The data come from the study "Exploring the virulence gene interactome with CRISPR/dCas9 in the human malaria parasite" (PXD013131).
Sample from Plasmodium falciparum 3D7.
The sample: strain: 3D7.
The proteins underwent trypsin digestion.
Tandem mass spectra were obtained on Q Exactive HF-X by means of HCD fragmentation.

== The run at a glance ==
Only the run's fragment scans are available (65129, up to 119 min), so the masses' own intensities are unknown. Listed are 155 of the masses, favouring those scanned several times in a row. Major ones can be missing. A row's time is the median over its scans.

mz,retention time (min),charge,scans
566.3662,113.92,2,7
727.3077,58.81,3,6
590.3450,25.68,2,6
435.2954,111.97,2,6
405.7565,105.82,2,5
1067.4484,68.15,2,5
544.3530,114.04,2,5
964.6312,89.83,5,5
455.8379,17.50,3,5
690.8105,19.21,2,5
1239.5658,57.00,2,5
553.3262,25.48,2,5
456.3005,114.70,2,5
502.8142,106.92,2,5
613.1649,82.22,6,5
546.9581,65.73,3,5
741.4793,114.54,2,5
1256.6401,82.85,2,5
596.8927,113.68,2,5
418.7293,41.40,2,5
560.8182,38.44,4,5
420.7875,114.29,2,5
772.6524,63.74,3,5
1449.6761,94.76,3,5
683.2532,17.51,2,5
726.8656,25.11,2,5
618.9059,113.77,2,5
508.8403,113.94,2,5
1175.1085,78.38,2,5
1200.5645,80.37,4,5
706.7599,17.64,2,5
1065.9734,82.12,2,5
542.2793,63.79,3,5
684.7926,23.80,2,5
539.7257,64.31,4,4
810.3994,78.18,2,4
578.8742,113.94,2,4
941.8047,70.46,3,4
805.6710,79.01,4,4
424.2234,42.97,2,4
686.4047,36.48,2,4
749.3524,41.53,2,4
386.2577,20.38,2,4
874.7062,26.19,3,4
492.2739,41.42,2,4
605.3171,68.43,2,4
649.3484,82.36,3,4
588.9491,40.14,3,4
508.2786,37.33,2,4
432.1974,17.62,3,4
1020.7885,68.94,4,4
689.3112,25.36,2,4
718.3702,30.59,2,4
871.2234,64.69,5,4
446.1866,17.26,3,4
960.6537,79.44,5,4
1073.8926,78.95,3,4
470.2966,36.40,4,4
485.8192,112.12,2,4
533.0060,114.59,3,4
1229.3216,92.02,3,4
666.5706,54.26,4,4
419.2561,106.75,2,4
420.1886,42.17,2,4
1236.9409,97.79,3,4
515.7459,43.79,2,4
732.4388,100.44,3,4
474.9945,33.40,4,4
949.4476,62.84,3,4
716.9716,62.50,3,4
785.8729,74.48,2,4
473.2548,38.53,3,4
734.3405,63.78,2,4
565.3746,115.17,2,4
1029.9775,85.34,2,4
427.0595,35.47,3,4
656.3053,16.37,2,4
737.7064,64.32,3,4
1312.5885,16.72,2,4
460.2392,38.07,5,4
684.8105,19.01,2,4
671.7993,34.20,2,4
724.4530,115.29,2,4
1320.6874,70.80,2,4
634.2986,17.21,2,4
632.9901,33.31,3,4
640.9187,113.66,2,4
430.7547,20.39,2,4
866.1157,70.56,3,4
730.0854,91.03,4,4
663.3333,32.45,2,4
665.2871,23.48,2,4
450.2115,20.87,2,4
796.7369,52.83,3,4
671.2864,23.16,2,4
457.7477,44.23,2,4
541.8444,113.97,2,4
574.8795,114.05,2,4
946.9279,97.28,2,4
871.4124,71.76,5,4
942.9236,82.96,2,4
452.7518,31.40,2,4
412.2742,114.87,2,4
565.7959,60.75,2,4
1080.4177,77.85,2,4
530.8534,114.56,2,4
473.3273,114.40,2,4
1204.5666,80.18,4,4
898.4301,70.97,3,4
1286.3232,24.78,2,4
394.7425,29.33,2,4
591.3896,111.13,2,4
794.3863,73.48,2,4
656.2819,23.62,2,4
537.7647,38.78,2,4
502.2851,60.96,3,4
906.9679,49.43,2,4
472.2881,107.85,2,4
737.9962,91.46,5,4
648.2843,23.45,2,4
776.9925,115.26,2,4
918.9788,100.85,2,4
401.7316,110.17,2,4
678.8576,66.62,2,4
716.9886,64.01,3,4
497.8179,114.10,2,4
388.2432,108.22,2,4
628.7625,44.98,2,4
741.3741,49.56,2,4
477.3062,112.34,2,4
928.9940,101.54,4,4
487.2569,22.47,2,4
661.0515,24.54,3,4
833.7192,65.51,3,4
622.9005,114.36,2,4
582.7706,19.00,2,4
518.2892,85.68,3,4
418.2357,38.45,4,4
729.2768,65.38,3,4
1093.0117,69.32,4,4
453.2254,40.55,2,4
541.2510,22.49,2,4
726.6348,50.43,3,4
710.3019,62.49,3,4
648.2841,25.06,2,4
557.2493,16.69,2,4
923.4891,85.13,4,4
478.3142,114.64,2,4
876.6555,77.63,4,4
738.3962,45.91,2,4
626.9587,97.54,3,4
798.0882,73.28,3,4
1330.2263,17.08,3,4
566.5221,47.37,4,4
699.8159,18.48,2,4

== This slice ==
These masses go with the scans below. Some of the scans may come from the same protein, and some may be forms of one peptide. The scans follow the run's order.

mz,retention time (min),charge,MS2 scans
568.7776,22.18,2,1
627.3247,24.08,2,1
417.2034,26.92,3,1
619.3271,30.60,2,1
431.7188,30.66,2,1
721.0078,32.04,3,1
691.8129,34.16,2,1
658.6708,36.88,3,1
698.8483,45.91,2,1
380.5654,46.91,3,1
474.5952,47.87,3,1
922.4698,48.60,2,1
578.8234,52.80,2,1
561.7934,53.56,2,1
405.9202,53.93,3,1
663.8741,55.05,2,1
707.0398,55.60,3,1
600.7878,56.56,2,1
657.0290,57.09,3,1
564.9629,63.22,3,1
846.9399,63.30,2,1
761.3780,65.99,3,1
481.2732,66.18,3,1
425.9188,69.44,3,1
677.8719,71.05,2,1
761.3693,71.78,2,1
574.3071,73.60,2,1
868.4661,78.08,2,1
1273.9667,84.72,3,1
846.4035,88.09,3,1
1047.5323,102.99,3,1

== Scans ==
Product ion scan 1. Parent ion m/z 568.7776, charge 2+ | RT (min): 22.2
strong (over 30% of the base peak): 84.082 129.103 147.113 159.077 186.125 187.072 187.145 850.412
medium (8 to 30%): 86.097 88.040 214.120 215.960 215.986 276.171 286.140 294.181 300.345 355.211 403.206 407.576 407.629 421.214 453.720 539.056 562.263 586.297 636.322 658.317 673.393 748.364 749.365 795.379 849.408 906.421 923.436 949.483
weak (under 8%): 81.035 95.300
Peak assignments: 147.113 = y1 | 294.181 = y2 | 658.317 = y5 | 795.379 = y6 | 923.436 = y7 | 214.120 = b2 | 129.103 = y1-H2O | 276.171 = y2-H2O | 186.125 = a2 | 84.082 = Imm-K-NH3
Interpretation: NVQHNSYFK, probability 0.99

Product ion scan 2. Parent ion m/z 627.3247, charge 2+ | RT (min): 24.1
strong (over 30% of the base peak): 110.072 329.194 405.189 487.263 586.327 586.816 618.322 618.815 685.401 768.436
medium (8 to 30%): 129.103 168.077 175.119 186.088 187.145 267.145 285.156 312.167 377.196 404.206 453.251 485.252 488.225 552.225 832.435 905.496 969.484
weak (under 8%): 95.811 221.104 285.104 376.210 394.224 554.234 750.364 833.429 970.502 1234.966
Peak assignments: 175.119 = y1 | 329.194 = y3 | 487.263 = y5 | 586.327 = y6 | 685.401 = y7 | 832.435 = y8 | 969.484 = y9 | 485.252 = y9^2+ | 186.088 = b2 | 285.156 = b3 | 312.167 = y3-NH3 | 768.436 = y8-CH4SO | 905.496 = y9-CH4SO | 453.251 = y9-CH4SO^2+ | 168.077 = b2-H2O | 267.145 = b3-H2O | 404.206 = b4-H2O | 405.189 = b4-NH3 | 552.225 = b5-NH3 | 750.364 = b7-NH3 | 618.322 = prec-H2O^2+ | 618.815 = prec-NH3^2+ | 285.104 = internal HM[Oxidation] | 110.072 = Imm-H
Interpretation: QGVHM[Oxidation]VVGTPGR, probability 0.99

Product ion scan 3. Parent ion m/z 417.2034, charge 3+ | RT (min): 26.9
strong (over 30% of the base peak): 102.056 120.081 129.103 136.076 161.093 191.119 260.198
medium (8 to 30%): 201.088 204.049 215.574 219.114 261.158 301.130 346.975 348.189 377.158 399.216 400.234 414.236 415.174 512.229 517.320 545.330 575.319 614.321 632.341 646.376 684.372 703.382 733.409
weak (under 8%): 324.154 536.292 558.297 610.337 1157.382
Peak assignments: 261.158 = y2 | 348.189 = y3 | 575.319 = y5 | 301.130 = b2 | 415.174 = b3 | 512.229 = b4 | 129.103 = y1-H2O | 558.297 = y5-NH3 | 136.076 = Imm-Y
Interpretation: YHNPYNISNK, probability 0.99

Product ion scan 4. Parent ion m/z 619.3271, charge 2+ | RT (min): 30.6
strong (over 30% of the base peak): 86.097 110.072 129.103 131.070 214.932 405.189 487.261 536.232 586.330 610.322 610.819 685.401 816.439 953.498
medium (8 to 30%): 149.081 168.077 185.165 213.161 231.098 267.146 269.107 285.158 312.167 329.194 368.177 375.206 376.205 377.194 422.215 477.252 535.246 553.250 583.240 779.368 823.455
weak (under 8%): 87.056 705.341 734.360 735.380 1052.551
Relative to scan 2, this peptide measures about 16.00 Da lighter. The peaks in common include that scan's b3, y3, y5, y6 and y7. Shifted by that mass, divided by the ion's charge: scan 2's y8 to 816.439, y9 to 953.498, y9^2+ to 477.252.
Peak assignments: 329.194 = y3 | 487.261 = y5 | 586.330 = y6 | 685.401 = y7 | 816.439 = y8 | 953.498 = y9 | 477.252 = y9^2+ | 1052.551 = y10 | 285.158 = b3 | 422.215 = b4 | 553.250 = b5 | 376.205 = b7^2+ | 312.167 = y3-NH3 | 168.077 = b2-H2O | 267.146 = b3-H2O | 405.189 = b4-NH3 | 535.246 = b5-H2O | 536.232 = b5-NH3 | 734.360 = b7-NH3 | 610.322 = prec-H2O^2+ | 610.819 = prec-NH3^2+ | 269.107 = internal HM | 368.177 = internal VHM | 110.072 = Imm-H
Interpretation: QGVHMVVGTPGR, probability 0.99

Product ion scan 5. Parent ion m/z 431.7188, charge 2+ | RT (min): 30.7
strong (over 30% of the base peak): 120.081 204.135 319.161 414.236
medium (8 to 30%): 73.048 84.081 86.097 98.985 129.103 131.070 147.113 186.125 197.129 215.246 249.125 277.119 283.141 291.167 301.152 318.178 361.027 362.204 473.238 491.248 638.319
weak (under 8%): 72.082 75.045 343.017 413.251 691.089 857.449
Peak assignments: nothing assigned
Interpretation: not identified

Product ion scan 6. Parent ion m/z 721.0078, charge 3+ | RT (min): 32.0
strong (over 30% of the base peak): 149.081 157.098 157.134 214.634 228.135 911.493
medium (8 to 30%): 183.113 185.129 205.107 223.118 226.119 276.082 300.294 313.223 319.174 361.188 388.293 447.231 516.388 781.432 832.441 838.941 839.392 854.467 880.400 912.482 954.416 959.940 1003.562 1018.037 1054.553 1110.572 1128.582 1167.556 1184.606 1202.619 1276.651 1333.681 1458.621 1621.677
Peak assignments: 319.174 = y3 | 839.392 = y7 | 954.416 = y8 | 1458.621 = y13 | 1621.677 = y14 | 959.940 = y17^2+ | 226.119 = b2-NH3
Interpretation: KNPTVYDSSSKDDYEISGR, probability 0.90

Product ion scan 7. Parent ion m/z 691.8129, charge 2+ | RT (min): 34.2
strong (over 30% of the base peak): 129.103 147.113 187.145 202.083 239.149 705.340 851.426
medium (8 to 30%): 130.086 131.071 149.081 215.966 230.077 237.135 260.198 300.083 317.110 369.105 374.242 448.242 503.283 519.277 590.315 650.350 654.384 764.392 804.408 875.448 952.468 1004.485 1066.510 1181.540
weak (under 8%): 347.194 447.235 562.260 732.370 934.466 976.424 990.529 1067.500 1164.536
Peak assignments: 147.113 = y1 | 260.198 = y2 | 374.242 = y3 | 503.283 = y4 | 650.350 = y5 | 764.392 = y6 | 851.426 = y7 | 952.468 = y8 | 1066.510 = y9 | 1181.540 = y10 | 202.083 = b2 | 317.110 = b3 | 129.103 = y1-H2O | 130.086 = y1-NH3 | 934.466 = y8-H2O | 1164.536 = y10-NH3 | 300.083 = b3-NH3 | 230.077 = internal ND
Interpretation: SNDNTSNFENIK, probability 0.99

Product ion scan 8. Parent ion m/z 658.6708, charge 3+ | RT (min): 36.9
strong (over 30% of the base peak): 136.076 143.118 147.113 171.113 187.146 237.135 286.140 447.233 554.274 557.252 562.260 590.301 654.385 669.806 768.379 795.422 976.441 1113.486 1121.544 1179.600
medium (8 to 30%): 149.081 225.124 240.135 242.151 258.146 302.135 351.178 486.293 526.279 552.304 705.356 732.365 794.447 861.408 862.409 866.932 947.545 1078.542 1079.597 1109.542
Peak assignments: 147.113 = y1 | 552.304 = y4 | 768.379 = y6 | 1179.600 = y10 | 590.301 = y10^2+ | 866.932 = y15^2+ | 242.151 = b2 | 795.422 = b7 | 1078.542 = b10 | 258.146 = y2-H2O | 225.124 = b2-NH3 | 136.076 = Imm-Y
Interpretation: IQGPHYVPGEKTDLYEK, probability 0.90

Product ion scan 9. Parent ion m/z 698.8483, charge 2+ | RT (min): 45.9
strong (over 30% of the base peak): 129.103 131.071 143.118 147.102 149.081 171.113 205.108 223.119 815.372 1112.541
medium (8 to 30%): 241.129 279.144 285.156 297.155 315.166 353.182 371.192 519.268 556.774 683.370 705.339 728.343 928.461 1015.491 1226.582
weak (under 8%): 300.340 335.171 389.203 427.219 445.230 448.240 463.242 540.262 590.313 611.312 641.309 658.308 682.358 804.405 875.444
Peak assignments: 540.262 = y4 | 641.309 = y5 | 728.343 = y6 | 815.372 = y7 | 928.461 = y8 | 1015.491 = y9 | 1112.541 = y10 | 556.774 = y10^2+ | 1226.582 = y11 | 171.113 = b2 | 285.156 = b3 | 143.118 = a2 | 389.203 = internal ISST
Interpretation: AVNPSISSTMYRA, probability 0.99

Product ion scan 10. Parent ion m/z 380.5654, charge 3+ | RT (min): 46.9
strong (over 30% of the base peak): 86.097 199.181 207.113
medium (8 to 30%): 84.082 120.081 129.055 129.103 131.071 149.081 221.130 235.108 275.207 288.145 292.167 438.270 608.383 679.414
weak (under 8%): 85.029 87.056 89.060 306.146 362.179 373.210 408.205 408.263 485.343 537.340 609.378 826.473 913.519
Peak assignments: 275.207 = y2 | 438.270 = y3 | 537.340 = y4 | 608.383 = y5 | 679.414 = y6 | 826.473 = y7 | 913.519 = y8 | 129.103 = y1-H2O | 199.181 = a2 | 207.113 = internal SF-CO | 235.108 = internal SF | 292.167 = internal YK | 306.146 = internal SFA | 84.082 = Imm-K-NH3 | 86.097 = Imm-L/I | 120.081 = Imm-F
Interpretation: LISFAAVYKK, probability 0.99

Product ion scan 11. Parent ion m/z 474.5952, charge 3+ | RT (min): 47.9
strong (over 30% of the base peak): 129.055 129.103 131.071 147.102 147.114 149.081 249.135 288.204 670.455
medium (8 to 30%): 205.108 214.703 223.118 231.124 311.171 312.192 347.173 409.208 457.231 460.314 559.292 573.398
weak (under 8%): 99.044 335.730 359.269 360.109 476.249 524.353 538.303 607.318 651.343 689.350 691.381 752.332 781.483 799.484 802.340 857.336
Peak assignments: 147.114 = y1 | 359.269 = y3 | 460.314 = y4 | 573.398 = y5 | 670.455 = y6 | 335.730 = y6^2+ | 799.484 = y7 | 476.249 = b4 | 752.332 = b6 | 129.103 = y1-H2O | 781.483 = y7-H2O | 538.303 = y9-H2O^2+ | 311.171 = b3-H2O | 559.292 = b5-CH4SO | 312.192 = internal PLT
Interpretation: AKEFM[Oxidation]EPLTLVK, probability 0.99

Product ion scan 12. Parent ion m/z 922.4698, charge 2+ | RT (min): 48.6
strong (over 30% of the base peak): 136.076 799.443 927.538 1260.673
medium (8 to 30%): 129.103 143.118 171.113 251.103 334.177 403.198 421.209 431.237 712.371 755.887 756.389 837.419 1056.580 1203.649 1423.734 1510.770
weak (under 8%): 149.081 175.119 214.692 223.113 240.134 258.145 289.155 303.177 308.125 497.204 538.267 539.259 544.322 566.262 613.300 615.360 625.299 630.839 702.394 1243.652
Peak assignments: 175.119 = y1 | 303.177 = y2 | 431.237 = y3 | 544.322 = y4 | 615.360 = y5 | 702.394 = y6 | 799.443 = y7 | 927.538 = y8 | 1056.580 = y9 | 1203.649 = y10 | 1260.673 = y11 | 630.839 = y11^2+ | 1423.734 = y12 | 712.371 = y12^2+ | 1510.770 = y13 | 755.887 = y13^2+ | 837.419 = y14^2+ | 171.113 = b2 | 334.177 = b3 | 421.209 = b4 | 1243.652 = y11-NH3 | 403.198 = b4-H2O | 566.262 = b5-H2O | 143.118 = a2 | 240.134 = internal EK-H2O | 251.103 = internal YS | 258.145 = internal EK | 308.125 = internal SYG | 497.204 = internal YGFE | 136.076 = Imm-Y | 756.389 = y13^2+ M+1
Interpretation: GIYSYGFEKPSAIQQR, probability 0.99

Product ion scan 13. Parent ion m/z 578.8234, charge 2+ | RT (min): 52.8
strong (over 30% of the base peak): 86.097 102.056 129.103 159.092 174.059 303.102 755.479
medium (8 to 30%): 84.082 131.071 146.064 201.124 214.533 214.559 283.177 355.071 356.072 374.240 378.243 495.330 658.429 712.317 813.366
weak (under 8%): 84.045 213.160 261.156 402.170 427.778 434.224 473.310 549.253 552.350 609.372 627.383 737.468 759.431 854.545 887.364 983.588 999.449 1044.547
Peak assignments: 261.156 = y3 | 374.240 = y4 | 473.310 = y5 | 658.429 = y7 | 755.479 = y8 | 378.243 = y8^2+ | 854.545 = y9 | 427.778 = y9^2+ | 983.588 = y10 | 174.059 = b1 | 303.102 = b2 | 402.170 = b3 | 129.103 = y1-H2O | 146.064 = a1 | 213.160 = internal VI | 283.177 = internal PGK | 495.330 = internal PGKVI | 552.350 = internal PGKVIG | 84.045 = Imm-E-H2O | 84.082 = Imm-K-NH3 | 86.097 = Imm-L/I | 102.056 = Imm-E
Interpretation: [Acetyl]-MEVPGKVIGGK, probability 0.99

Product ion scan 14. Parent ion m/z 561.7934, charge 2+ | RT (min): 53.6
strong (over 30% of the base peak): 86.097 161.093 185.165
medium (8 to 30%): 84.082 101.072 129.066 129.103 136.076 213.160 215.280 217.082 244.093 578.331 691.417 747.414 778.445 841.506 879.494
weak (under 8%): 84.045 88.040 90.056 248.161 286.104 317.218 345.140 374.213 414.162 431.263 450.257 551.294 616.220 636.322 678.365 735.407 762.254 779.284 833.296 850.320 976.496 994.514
Peak assignments: 317.218 = y3 | 431.263 = y4 | 578.331 = y5 | 691.417 = y6 | 778.445 = y7 | 879.494 = y8 | 994.514 = y9 | 129.066 = b2 | 244.093 = b3 | 345.140 = b4 | 129.103 = y1-H2O | 414.162 = b5-H2O | 101.072 = a2 | 217.082 = internal DT | 84.082 = Imm-K-NH3 | 86.097 = Imm-L/I | 88.040 = Imm-D
Interpretation: GADTSIFNGIK, probability 0.99

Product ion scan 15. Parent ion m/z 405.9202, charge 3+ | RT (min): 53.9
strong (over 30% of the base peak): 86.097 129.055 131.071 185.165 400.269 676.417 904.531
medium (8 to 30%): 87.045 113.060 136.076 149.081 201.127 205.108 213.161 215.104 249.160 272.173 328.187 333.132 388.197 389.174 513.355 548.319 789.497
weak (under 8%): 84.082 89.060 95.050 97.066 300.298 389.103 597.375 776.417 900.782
Peak assignments: 400.269 = y3 | 513.355 = y4 | 676.417 = y5 | 789.497 = y6 | 904.531 = y7 | 213.161 = b2 | 185.165 = a2 | 215.104 = internal VD | 328.187 = internal LVD | 84.082 = Imm-K-NH3 | 86.097 = Imm-L/I | 136.076 = Imm-Y
Interpretation: VLVDIYIPRK, probability 0.99

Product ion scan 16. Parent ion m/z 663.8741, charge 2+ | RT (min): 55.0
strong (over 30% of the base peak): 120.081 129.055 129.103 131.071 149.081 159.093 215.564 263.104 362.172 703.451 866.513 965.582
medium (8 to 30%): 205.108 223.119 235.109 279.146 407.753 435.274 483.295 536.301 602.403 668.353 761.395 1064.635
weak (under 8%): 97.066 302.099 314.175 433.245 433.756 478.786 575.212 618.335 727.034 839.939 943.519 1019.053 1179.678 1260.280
Peak assignments: 602.403 = y5 | 703.451 = y6 | 866.513 = y7 | 433.756 = y7^2+ | 965.582 = y8 | 483.295 = y8^2+ | 1179.678 = y10 | 263.104 = b2 | 362.172 = b3 | 235.109 = a2 | 314.175 = internal DVV | 120.081 = Imm-F
Interpretation: FDVVYTSVLKR, probability 0.99

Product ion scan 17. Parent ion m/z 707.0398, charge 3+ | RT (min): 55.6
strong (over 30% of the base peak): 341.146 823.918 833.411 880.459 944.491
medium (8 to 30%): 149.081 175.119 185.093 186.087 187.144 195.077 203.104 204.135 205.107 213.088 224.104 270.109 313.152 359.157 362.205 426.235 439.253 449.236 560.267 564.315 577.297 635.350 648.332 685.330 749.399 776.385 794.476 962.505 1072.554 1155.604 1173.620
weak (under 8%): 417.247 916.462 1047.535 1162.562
Peak assignments: 204.135 = y2 | 362.205 = y4 | 449.236 = y5 | 577.297 = y6 | 648.332 = y7 | 776.385 = y8 | 833.411 = y9 | 1047.535 = y11 | 1162.562 = y12 | 794.476 = b8 | 1072.554 = b10 | 1173.620 = b11 | 560.267 = y6-NH3 | 1155.604 = b11-H2O | 635.350 = b12-NH3^2+ | 439.253 = internal PILN[Deamidated]
Interpretation: GIKPILN[Deamidated]GYDTIGQAQSGTGK, probability 0.90

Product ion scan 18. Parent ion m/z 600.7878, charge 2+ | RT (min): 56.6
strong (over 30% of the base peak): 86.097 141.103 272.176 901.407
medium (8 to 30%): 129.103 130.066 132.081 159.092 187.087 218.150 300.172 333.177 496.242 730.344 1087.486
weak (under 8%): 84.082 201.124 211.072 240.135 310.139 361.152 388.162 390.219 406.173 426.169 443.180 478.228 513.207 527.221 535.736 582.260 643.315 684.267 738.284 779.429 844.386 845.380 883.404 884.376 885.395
Peak assignments: 218.150 = y2 | 333.177 = y3 | 496.242 = y4 | 643.315 = y5 | 730.344 = y6 | 844.386 = y7 | 901.407 = y8 | 1087.486 = y9 | 300.172 = b2 | 129.103 = y1-H2O | 201.124 = y2-NH3 | 478.228 = y4-H2O | 883.404 = y8-H2O | 884.376 = y8-NH3 | 535.736 = y9-NH3^2+ | 272.176 = a2 | 406.173 = internal GNSF | 426.169 = internal FYD | 84.082 = Imm-K-NH3 | 86.097 = Imm-L/I | 159.092 = Imm-W
Interpretation: LWGNSFYDAK, probability 0.99

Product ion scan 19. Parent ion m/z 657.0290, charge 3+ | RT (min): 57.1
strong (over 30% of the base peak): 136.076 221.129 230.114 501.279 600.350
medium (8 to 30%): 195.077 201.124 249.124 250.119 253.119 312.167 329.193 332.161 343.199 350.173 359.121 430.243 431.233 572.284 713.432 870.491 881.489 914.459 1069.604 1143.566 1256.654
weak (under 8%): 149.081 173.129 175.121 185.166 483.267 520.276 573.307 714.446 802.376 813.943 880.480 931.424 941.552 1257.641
Peak assignments: 175.121 = y1 | 329.193 = y3 | 430.243 = y4 | 501.279 = y5 | 600.350 = y6 | 713.432 = y7 | 941.552 = y9 | 1069.604 = y11 | 813.943 = y16^2+ | 870.491 = y17^2+ | 230.114 = b2 | 343.199 = b3 | 1143.566 = b11 | 572.284 = b11^2+ | 1256.654 = b12 | 312.167 = y3-NH3 | 483.267 = y5-H2O | 173.129 = internal LS-CO | 201.124 = internal LS
Interpretation: TQLSNLDKGADIIVATPGR, probability 0.99

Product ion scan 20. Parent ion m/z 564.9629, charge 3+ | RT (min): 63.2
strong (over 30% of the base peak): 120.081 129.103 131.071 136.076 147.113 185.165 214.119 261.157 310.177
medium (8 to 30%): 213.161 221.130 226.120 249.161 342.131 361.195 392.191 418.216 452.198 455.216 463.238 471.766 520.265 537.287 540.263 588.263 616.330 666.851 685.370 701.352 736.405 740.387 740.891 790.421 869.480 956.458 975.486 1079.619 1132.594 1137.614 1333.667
Peak assignments: 147.113 = y1 | 261.157 = y2 | 392.191 = y3 | 790.421 = y6 | 1132.594 = y9 | 616.330 = y10^2+ | 666.851 = y11^2+ | 740.387 = y12^2+ | 214.119 = b2 | 129.103 = y1-H2O | 120.081 = Imm-F | 740.891 = y12^2+ M+1
Interpretation: VNFTVDQVREIMNK, probability 0.99

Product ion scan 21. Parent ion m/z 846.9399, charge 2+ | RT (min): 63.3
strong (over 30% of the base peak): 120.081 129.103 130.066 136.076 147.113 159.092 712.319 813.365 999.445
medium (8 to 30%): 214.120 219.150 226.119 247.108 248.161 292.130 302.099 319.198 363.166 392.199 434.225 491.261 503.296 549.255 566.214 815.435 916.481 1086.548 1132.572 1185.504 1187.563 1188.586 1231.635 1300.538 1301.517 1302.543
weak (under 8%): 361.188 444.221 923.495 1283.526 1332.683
The same neutral mass as scan 20, in a different charge state and at about the same time. Recurring here: that scan's b2, y1, y3 and y9.
Peak assignments: 147.113 = y1 | 392.199 = y3 | 1132.572 = y9 | 1231.635 = y10 | 1332.683 = y11 | 214.120 = b2 | 361.188 = b3 | 1188.586 = b10 | 129.103 = y1-H2O | 444.221 = b4-H2O | 120.081 = Imm-F
Interpretation: VNFTVDQVREIMNK, probability 0.99

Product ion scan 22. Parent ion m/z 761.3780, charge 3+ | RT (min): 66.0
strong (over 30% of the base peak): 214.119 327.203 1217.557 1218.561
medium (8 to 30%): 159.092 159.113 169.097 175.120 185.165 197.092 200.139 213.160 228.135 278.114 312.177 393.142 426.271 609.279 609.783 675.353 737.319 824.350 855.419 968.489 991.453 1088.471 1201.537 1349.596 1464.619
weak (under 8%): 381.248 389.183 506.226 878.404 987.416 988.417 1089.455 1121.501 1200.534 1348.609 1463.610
Peak assignments: 175.120 = y1 | 737.319 = y7 | 824.350 = y8 | 987.416 = y9 | 1088.471 = y10 | 1201.537 = y11 | 855.419 = b7 | 968.489 = b8 | 988.417 = y9 M+1
Interpretation: IYHVNNNIIITYSGFDGDAR, probability 0.90
Likely co-fragmented peptide: VNIVINYDMPENSDSYLHR [z=3] - 214.119 = b2 | 312.177 = y2 | 327.203 = b3 | 426.271 = b4 | 675.353 = y5 | 991.453 = y8 | 1217.557 = y10 | 1463.610 = y12

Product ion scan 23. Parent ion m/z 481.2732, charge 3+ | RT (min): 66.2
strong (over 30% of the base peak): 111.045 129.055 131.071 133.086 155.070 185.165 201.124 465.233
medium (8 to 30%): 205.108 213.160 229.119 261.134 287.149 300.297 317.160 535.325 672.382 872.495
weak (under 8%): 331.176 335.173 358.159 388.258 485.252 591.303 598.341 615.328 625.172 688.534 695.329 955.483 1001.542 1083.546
Peak assignments: 388.258 = y3 | 535.325 = y4 | 672.382 = y5 | 872.495 = y7 | 1001.542 = y8 | 615.328 = y10^2+ | 213.160 = b2 | 185.165 = a2
Interpretation: VLDLESIHFIQK, probability 0.99

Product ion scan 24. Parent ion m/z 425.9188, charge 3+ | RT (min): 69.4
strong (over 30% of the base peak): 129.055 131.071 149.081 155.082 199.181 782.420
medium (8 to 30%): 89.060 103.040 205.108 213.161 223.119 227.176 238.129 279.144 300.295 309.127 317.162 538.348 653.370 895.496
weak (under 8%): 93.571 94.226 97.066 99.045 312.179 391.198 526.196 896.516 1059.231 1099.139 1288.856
Peak assignments: 312.179 = y2 | 538.348 = y4 | 653.370 = y5 | 782.420 = y6 | 895.496 = y7 | 227.176 = b2 | 199.181 = a2
Interpretation: LLGPIEDILHR, probability 0.99

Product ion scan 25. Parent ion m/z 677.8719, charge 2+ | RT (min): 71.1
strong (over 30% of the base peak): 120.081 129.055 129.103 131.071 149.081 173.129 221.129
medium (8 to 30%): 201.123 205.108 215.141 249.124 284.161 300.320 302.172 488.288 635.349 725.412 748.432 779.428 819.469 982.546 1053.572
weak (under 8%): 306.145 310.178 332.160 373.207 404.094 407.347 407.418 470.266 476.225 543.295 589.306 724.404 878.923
Peak assignments: 488.288 = y5 | 635.349 = y6 | 748.432 = y7 | 819.469 = y8 | 982.546 = y9 | 1053.572 = y10 | 302.172 = b3 | 373.207 = b4 | 129.103 = y1-H2O | 284.161 = b3-H2O | 589.306 = b6-H2O | 306.145 = internal AYA | 120.081 = Imm-F
Interpretation: TSIAYALFGGVQK, probability 0.99

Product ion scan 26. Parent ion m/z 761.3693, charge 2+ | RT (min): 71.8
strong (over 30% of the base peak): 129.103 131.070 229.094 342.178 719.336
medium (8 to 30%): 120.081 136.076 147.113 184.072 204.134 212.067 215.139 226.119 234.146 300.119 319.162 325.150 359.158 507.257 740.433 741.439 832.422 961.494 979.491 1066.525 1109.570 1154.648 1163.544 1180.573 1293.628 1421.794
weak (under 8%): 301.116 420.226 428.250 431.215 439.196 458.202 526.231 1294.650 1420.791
Peak assignments: 147.113 = y1 | 234.146 = y2 | 420.226 = y3 | 507.257 = y4 | 719.336 = y6 | 832.422 = y7 | 979.491 = y8 | 1066.525 = y9 | 1180.573 = y10 | 229.094 = b2 | 342.178 = b3 | 129.103 = y1-H2O | 1163.544 = y10-NH3 | 212.067 = b2-NH3 | 325.150 = b3-NH3 | 439.196 = b4-NH3 | 526.231 = b5-NH3 | 300.119 = internal PDS | 120.081 = Imm-F
Interpretation: NNLNSFLPDSWSK, probability 0.99

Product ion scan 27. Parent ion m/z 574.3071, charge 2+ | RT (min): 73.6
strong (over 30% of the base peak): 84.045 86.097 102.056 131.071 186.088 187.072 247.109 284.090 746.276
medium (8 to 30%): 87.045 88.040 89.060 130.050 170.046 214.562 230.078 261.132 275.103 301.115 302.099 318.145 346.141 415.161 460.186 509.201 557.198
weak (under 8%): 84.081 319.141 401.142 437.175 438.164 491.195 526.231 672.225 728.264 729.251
Peak assignments: nothing assigned
Interpretation: unidentified

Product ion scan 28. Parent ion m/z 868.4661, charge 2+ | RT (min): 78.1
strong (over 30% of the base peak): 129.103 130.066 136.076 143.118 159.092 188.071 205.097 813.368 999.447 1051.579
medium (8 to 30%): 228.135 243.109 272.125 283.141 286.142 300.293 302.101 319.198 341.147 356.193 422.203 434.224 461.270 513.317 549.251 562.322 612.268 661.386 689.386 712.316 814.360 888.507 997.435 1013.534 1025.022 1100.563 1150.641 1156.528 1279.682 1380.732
Peak assignments: 461.270 = y4 | 562.322 = y5 | 661.386 = y6 | 888.507 = y8 | 1051.579 = y9 | 1150.641 = y10 | 1279.682 = y11 | 1380.732 = y12 | 228.135 = b2 | 356.193 = b3 | 129.103 = y1-H2O | 136.076 = Imm-Y
Interpretation: INQTEVYNLVTNSLK, probability 0.99

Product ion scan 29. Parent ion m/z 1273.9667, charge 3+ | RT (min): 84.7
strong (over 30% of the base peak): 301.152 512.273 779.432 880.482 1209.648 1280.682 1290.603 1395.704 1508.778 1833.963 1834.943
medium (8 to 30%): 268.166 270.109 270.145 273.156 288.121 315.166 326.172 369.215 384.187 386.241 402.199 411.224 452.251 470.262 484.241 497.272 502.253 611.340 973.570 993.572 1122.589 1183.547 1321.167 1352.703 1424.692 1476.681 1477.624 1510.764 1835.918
Peak assignments: nothing assigned
Interpretation: unassigned

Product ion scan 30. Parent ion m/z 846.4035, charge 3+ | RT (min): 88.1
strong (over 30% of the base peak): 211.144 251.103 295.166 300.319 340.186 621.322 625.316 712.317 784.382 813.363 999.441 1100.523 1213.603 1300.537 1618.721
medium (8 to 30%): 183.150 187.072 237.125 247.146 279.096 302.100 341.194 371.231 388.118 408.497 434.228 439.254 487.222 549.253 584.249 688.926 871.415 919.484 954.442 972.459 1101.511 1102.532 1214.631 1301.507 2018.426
Peak assignments: 295.166 = y2 | 919.484 = y8 | 371.231 = b3 | 621.322 = b5 | 784.382 = b6 | 871.415 = b7 | 972.459 = b8 | 1100.523 = b9 | 1213.603 = b10 | 1618.721 = b13 | 954.442 = b8-H2O | 340.186 = internal PLE | 439.254 = internal PLEV | 487.222 = internal EM[Oxidation]PL | 625.316 = internal PLEVAD
Interpretation: KIESYYSTQIEEM[Oxidation]PLEVADYL, probability 0.90

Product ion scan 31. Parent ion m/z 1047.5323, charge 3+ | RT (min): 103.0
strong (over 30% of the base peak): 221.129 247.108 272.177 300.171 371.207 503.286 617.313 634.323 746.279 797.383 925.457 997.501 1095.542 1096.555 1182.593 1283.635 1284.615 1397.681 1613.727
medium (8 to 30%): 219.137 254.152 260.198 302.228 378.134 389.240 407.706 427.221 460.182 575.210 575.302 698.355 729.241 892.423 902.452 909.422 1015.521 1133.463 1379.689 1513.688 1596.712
Peak assignments: 260.198 = y2 | 389.240 = y3 | 503.286 = y4 | 634.323 = y5 | 797.383 = y6 | 925.457 = y7 | 1095.542 = y9 | 1182.593 = y10 | 1283.635 = y11 | 1397.681 = y12 | 1613.727 = y14 | 300.171 = b2 | 371.207 = b3 | 575.302 = b5 | 902.452 = b8 | 1015.521 = b9 | 1379.689 = y12-H2O | 1596.712 = y14-NH3 | 997.501 = b9-H2O | 272.177 = a2
Interpretation: IWAFGPETIGP[Oxidation]NLLTDNTSGIQYMNEIK isolated at M+2, probability 0.90

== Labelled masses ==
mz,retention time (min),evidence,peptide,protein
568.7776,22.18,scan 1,NVQHNSYFK,"Succinyl-CoA ligase, putative (Q8IL89)"
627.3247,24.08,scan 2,QGVHM[Oxidation]VVGTPGR,RNA helicase (Q8IKF0)
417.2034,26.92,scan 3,YHNPYNISNK,Cytoadherence linked asexual protein 9 (Q8I2G2)
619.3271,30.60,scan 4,QGVHMVVGTPGR,RNA helicase (Q8IKF0)
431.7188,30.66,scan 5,unassigned,-
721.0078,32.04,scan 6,KNPTVYDSSSKDDYEISGR,Glideosome-associated connector (A0A5K1K8J3)
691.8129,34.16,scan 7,SNDNTSNFENIK,FACT complex subunit (Q8I3T4)
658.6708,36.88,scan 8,IQGPHYVPGEKTDLYEK,Elongation factor 2 (Q8IKW5)
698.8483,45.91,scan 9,AVNPSISSTMYRA,Early transcribed membrane protein 2 (O96128)
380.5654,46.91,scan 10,LISFAAVYKK,40S ribosomal protein S7 (Q8IET7)
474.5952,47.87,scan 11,AKEFM[Oxidation]EPLTLVK,Nucleosome assembly protein (Q8I2W3)
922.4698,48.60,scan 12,GIYSYGFEKPSAIQQR,RNA helicase (Q8IKF0)
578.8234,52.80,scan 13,[Acetyl]-MEVPGKVIGGK,Histone H2A (O97320)
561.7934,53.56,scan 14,GADTSIFNGIK,Glideosome-associated connector (A0A5K1K8J3)
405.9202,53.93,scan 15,VLVDIYIPRK,40S ribosomal protein S21 (Q8IHS5)
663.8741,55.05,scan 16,FDVVYTSVLKR,Phosphoglycerate mutase (Q8IIG6)
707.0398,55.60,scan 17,GIKPILN[Deamidated]GYDTIGQAQSGTGK,RNA helicase (Q8IKF0)
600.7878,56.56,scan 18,LWGNSFYDAK,Elongation factor 2 (Q8IKW5)
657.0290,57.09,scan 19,TQLSNLDKGADIIVATPGR,RNA helicase (Q8IAU1)
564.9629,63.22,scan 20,VNFTVDQVREIMNK,Elongation factor 2 (Q8IKW5)
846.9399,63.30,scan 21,VNFTVDQVREIMNK,Elongation factor 2 (Q8IKW5)
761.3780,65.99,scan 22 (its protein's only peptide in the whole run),IYHVNNNIIITYSGFDGDAR,"Proteasome subunit alpha type-3, putative (O77396) (rests on one peptide)"
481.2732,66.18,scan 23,VLDLESIHFIQK,cAMP-dependent protein kinase regulatory subunit (Q7KQK0)
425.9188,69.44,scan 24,LLGPIEDILHR,cAMP-dependent protein kinase regulatory subunit (Q7KQK0)
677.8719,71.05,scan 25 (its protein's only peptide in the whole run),TSIAYALFGGVQK,DNA replication licensing factor MCM2 (Q8ILR7) (rests on one peptide)
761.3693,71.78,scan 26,NNLNSFLPDSWSK,"Succinyl-CoA ligase, putative (Q8IL89)"
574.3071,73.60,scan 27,unassigned,-
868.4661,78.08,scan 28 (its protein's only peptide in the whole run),INQTEVYNLVTNSLK,Glycerol-3-phosphate 1-O-acyltransferase (Q8I5S7) (rests on one peptide)
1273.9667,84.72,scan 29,unassigned,-
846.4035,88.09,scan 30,KIESYYSTQIEEM[Oxidation]PLEVADYL,RNA helicase (Q8IKF0)
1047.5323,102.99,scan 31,IWAFGPETIGP[Oxidation]NLLTDNTSGIQYMNEIK isolated at M+2,Elongation factor 2 (Q8IKW5)

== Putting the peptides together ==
- Scans 1 and 26: 2 peptides of Succinyl-CoA ligase, putative (PF3D7_1437700, Q8IL89). These scans cover residues 26-34 and 368-380 of its 973 residues.
- Scans 2, 4, 12, 17 and 30: 4 peptides of RNA helicase (PF3D7_1468700, Q8IKF0). These scans cover residues 37-73, 140-151 and 378-398 of its 398 residues.
- Scans 6 and 14: 2 peptides of Glideosome-associated connector (PF3D7_1361800, A0A5K1K8J3). These scans cover residues 613-623 and 895-913 of its 2605 residues.
- Scans 8, 18, 20, 21 and 31: 4 peptides of Elongation factor 2 (PF3D7_1451100, Q8IKW5). These scans cover residues 2-15, 238-247, 403-419 and 623-650 of its 832 residues.
- Scans 23 and 24: 2 peptides of cAMP-dependent protein kinase regulatory subunit (PF3D7_1223100, Q7KQK0). These scans cover residues 134-145 and 409-419 of its 441 residues.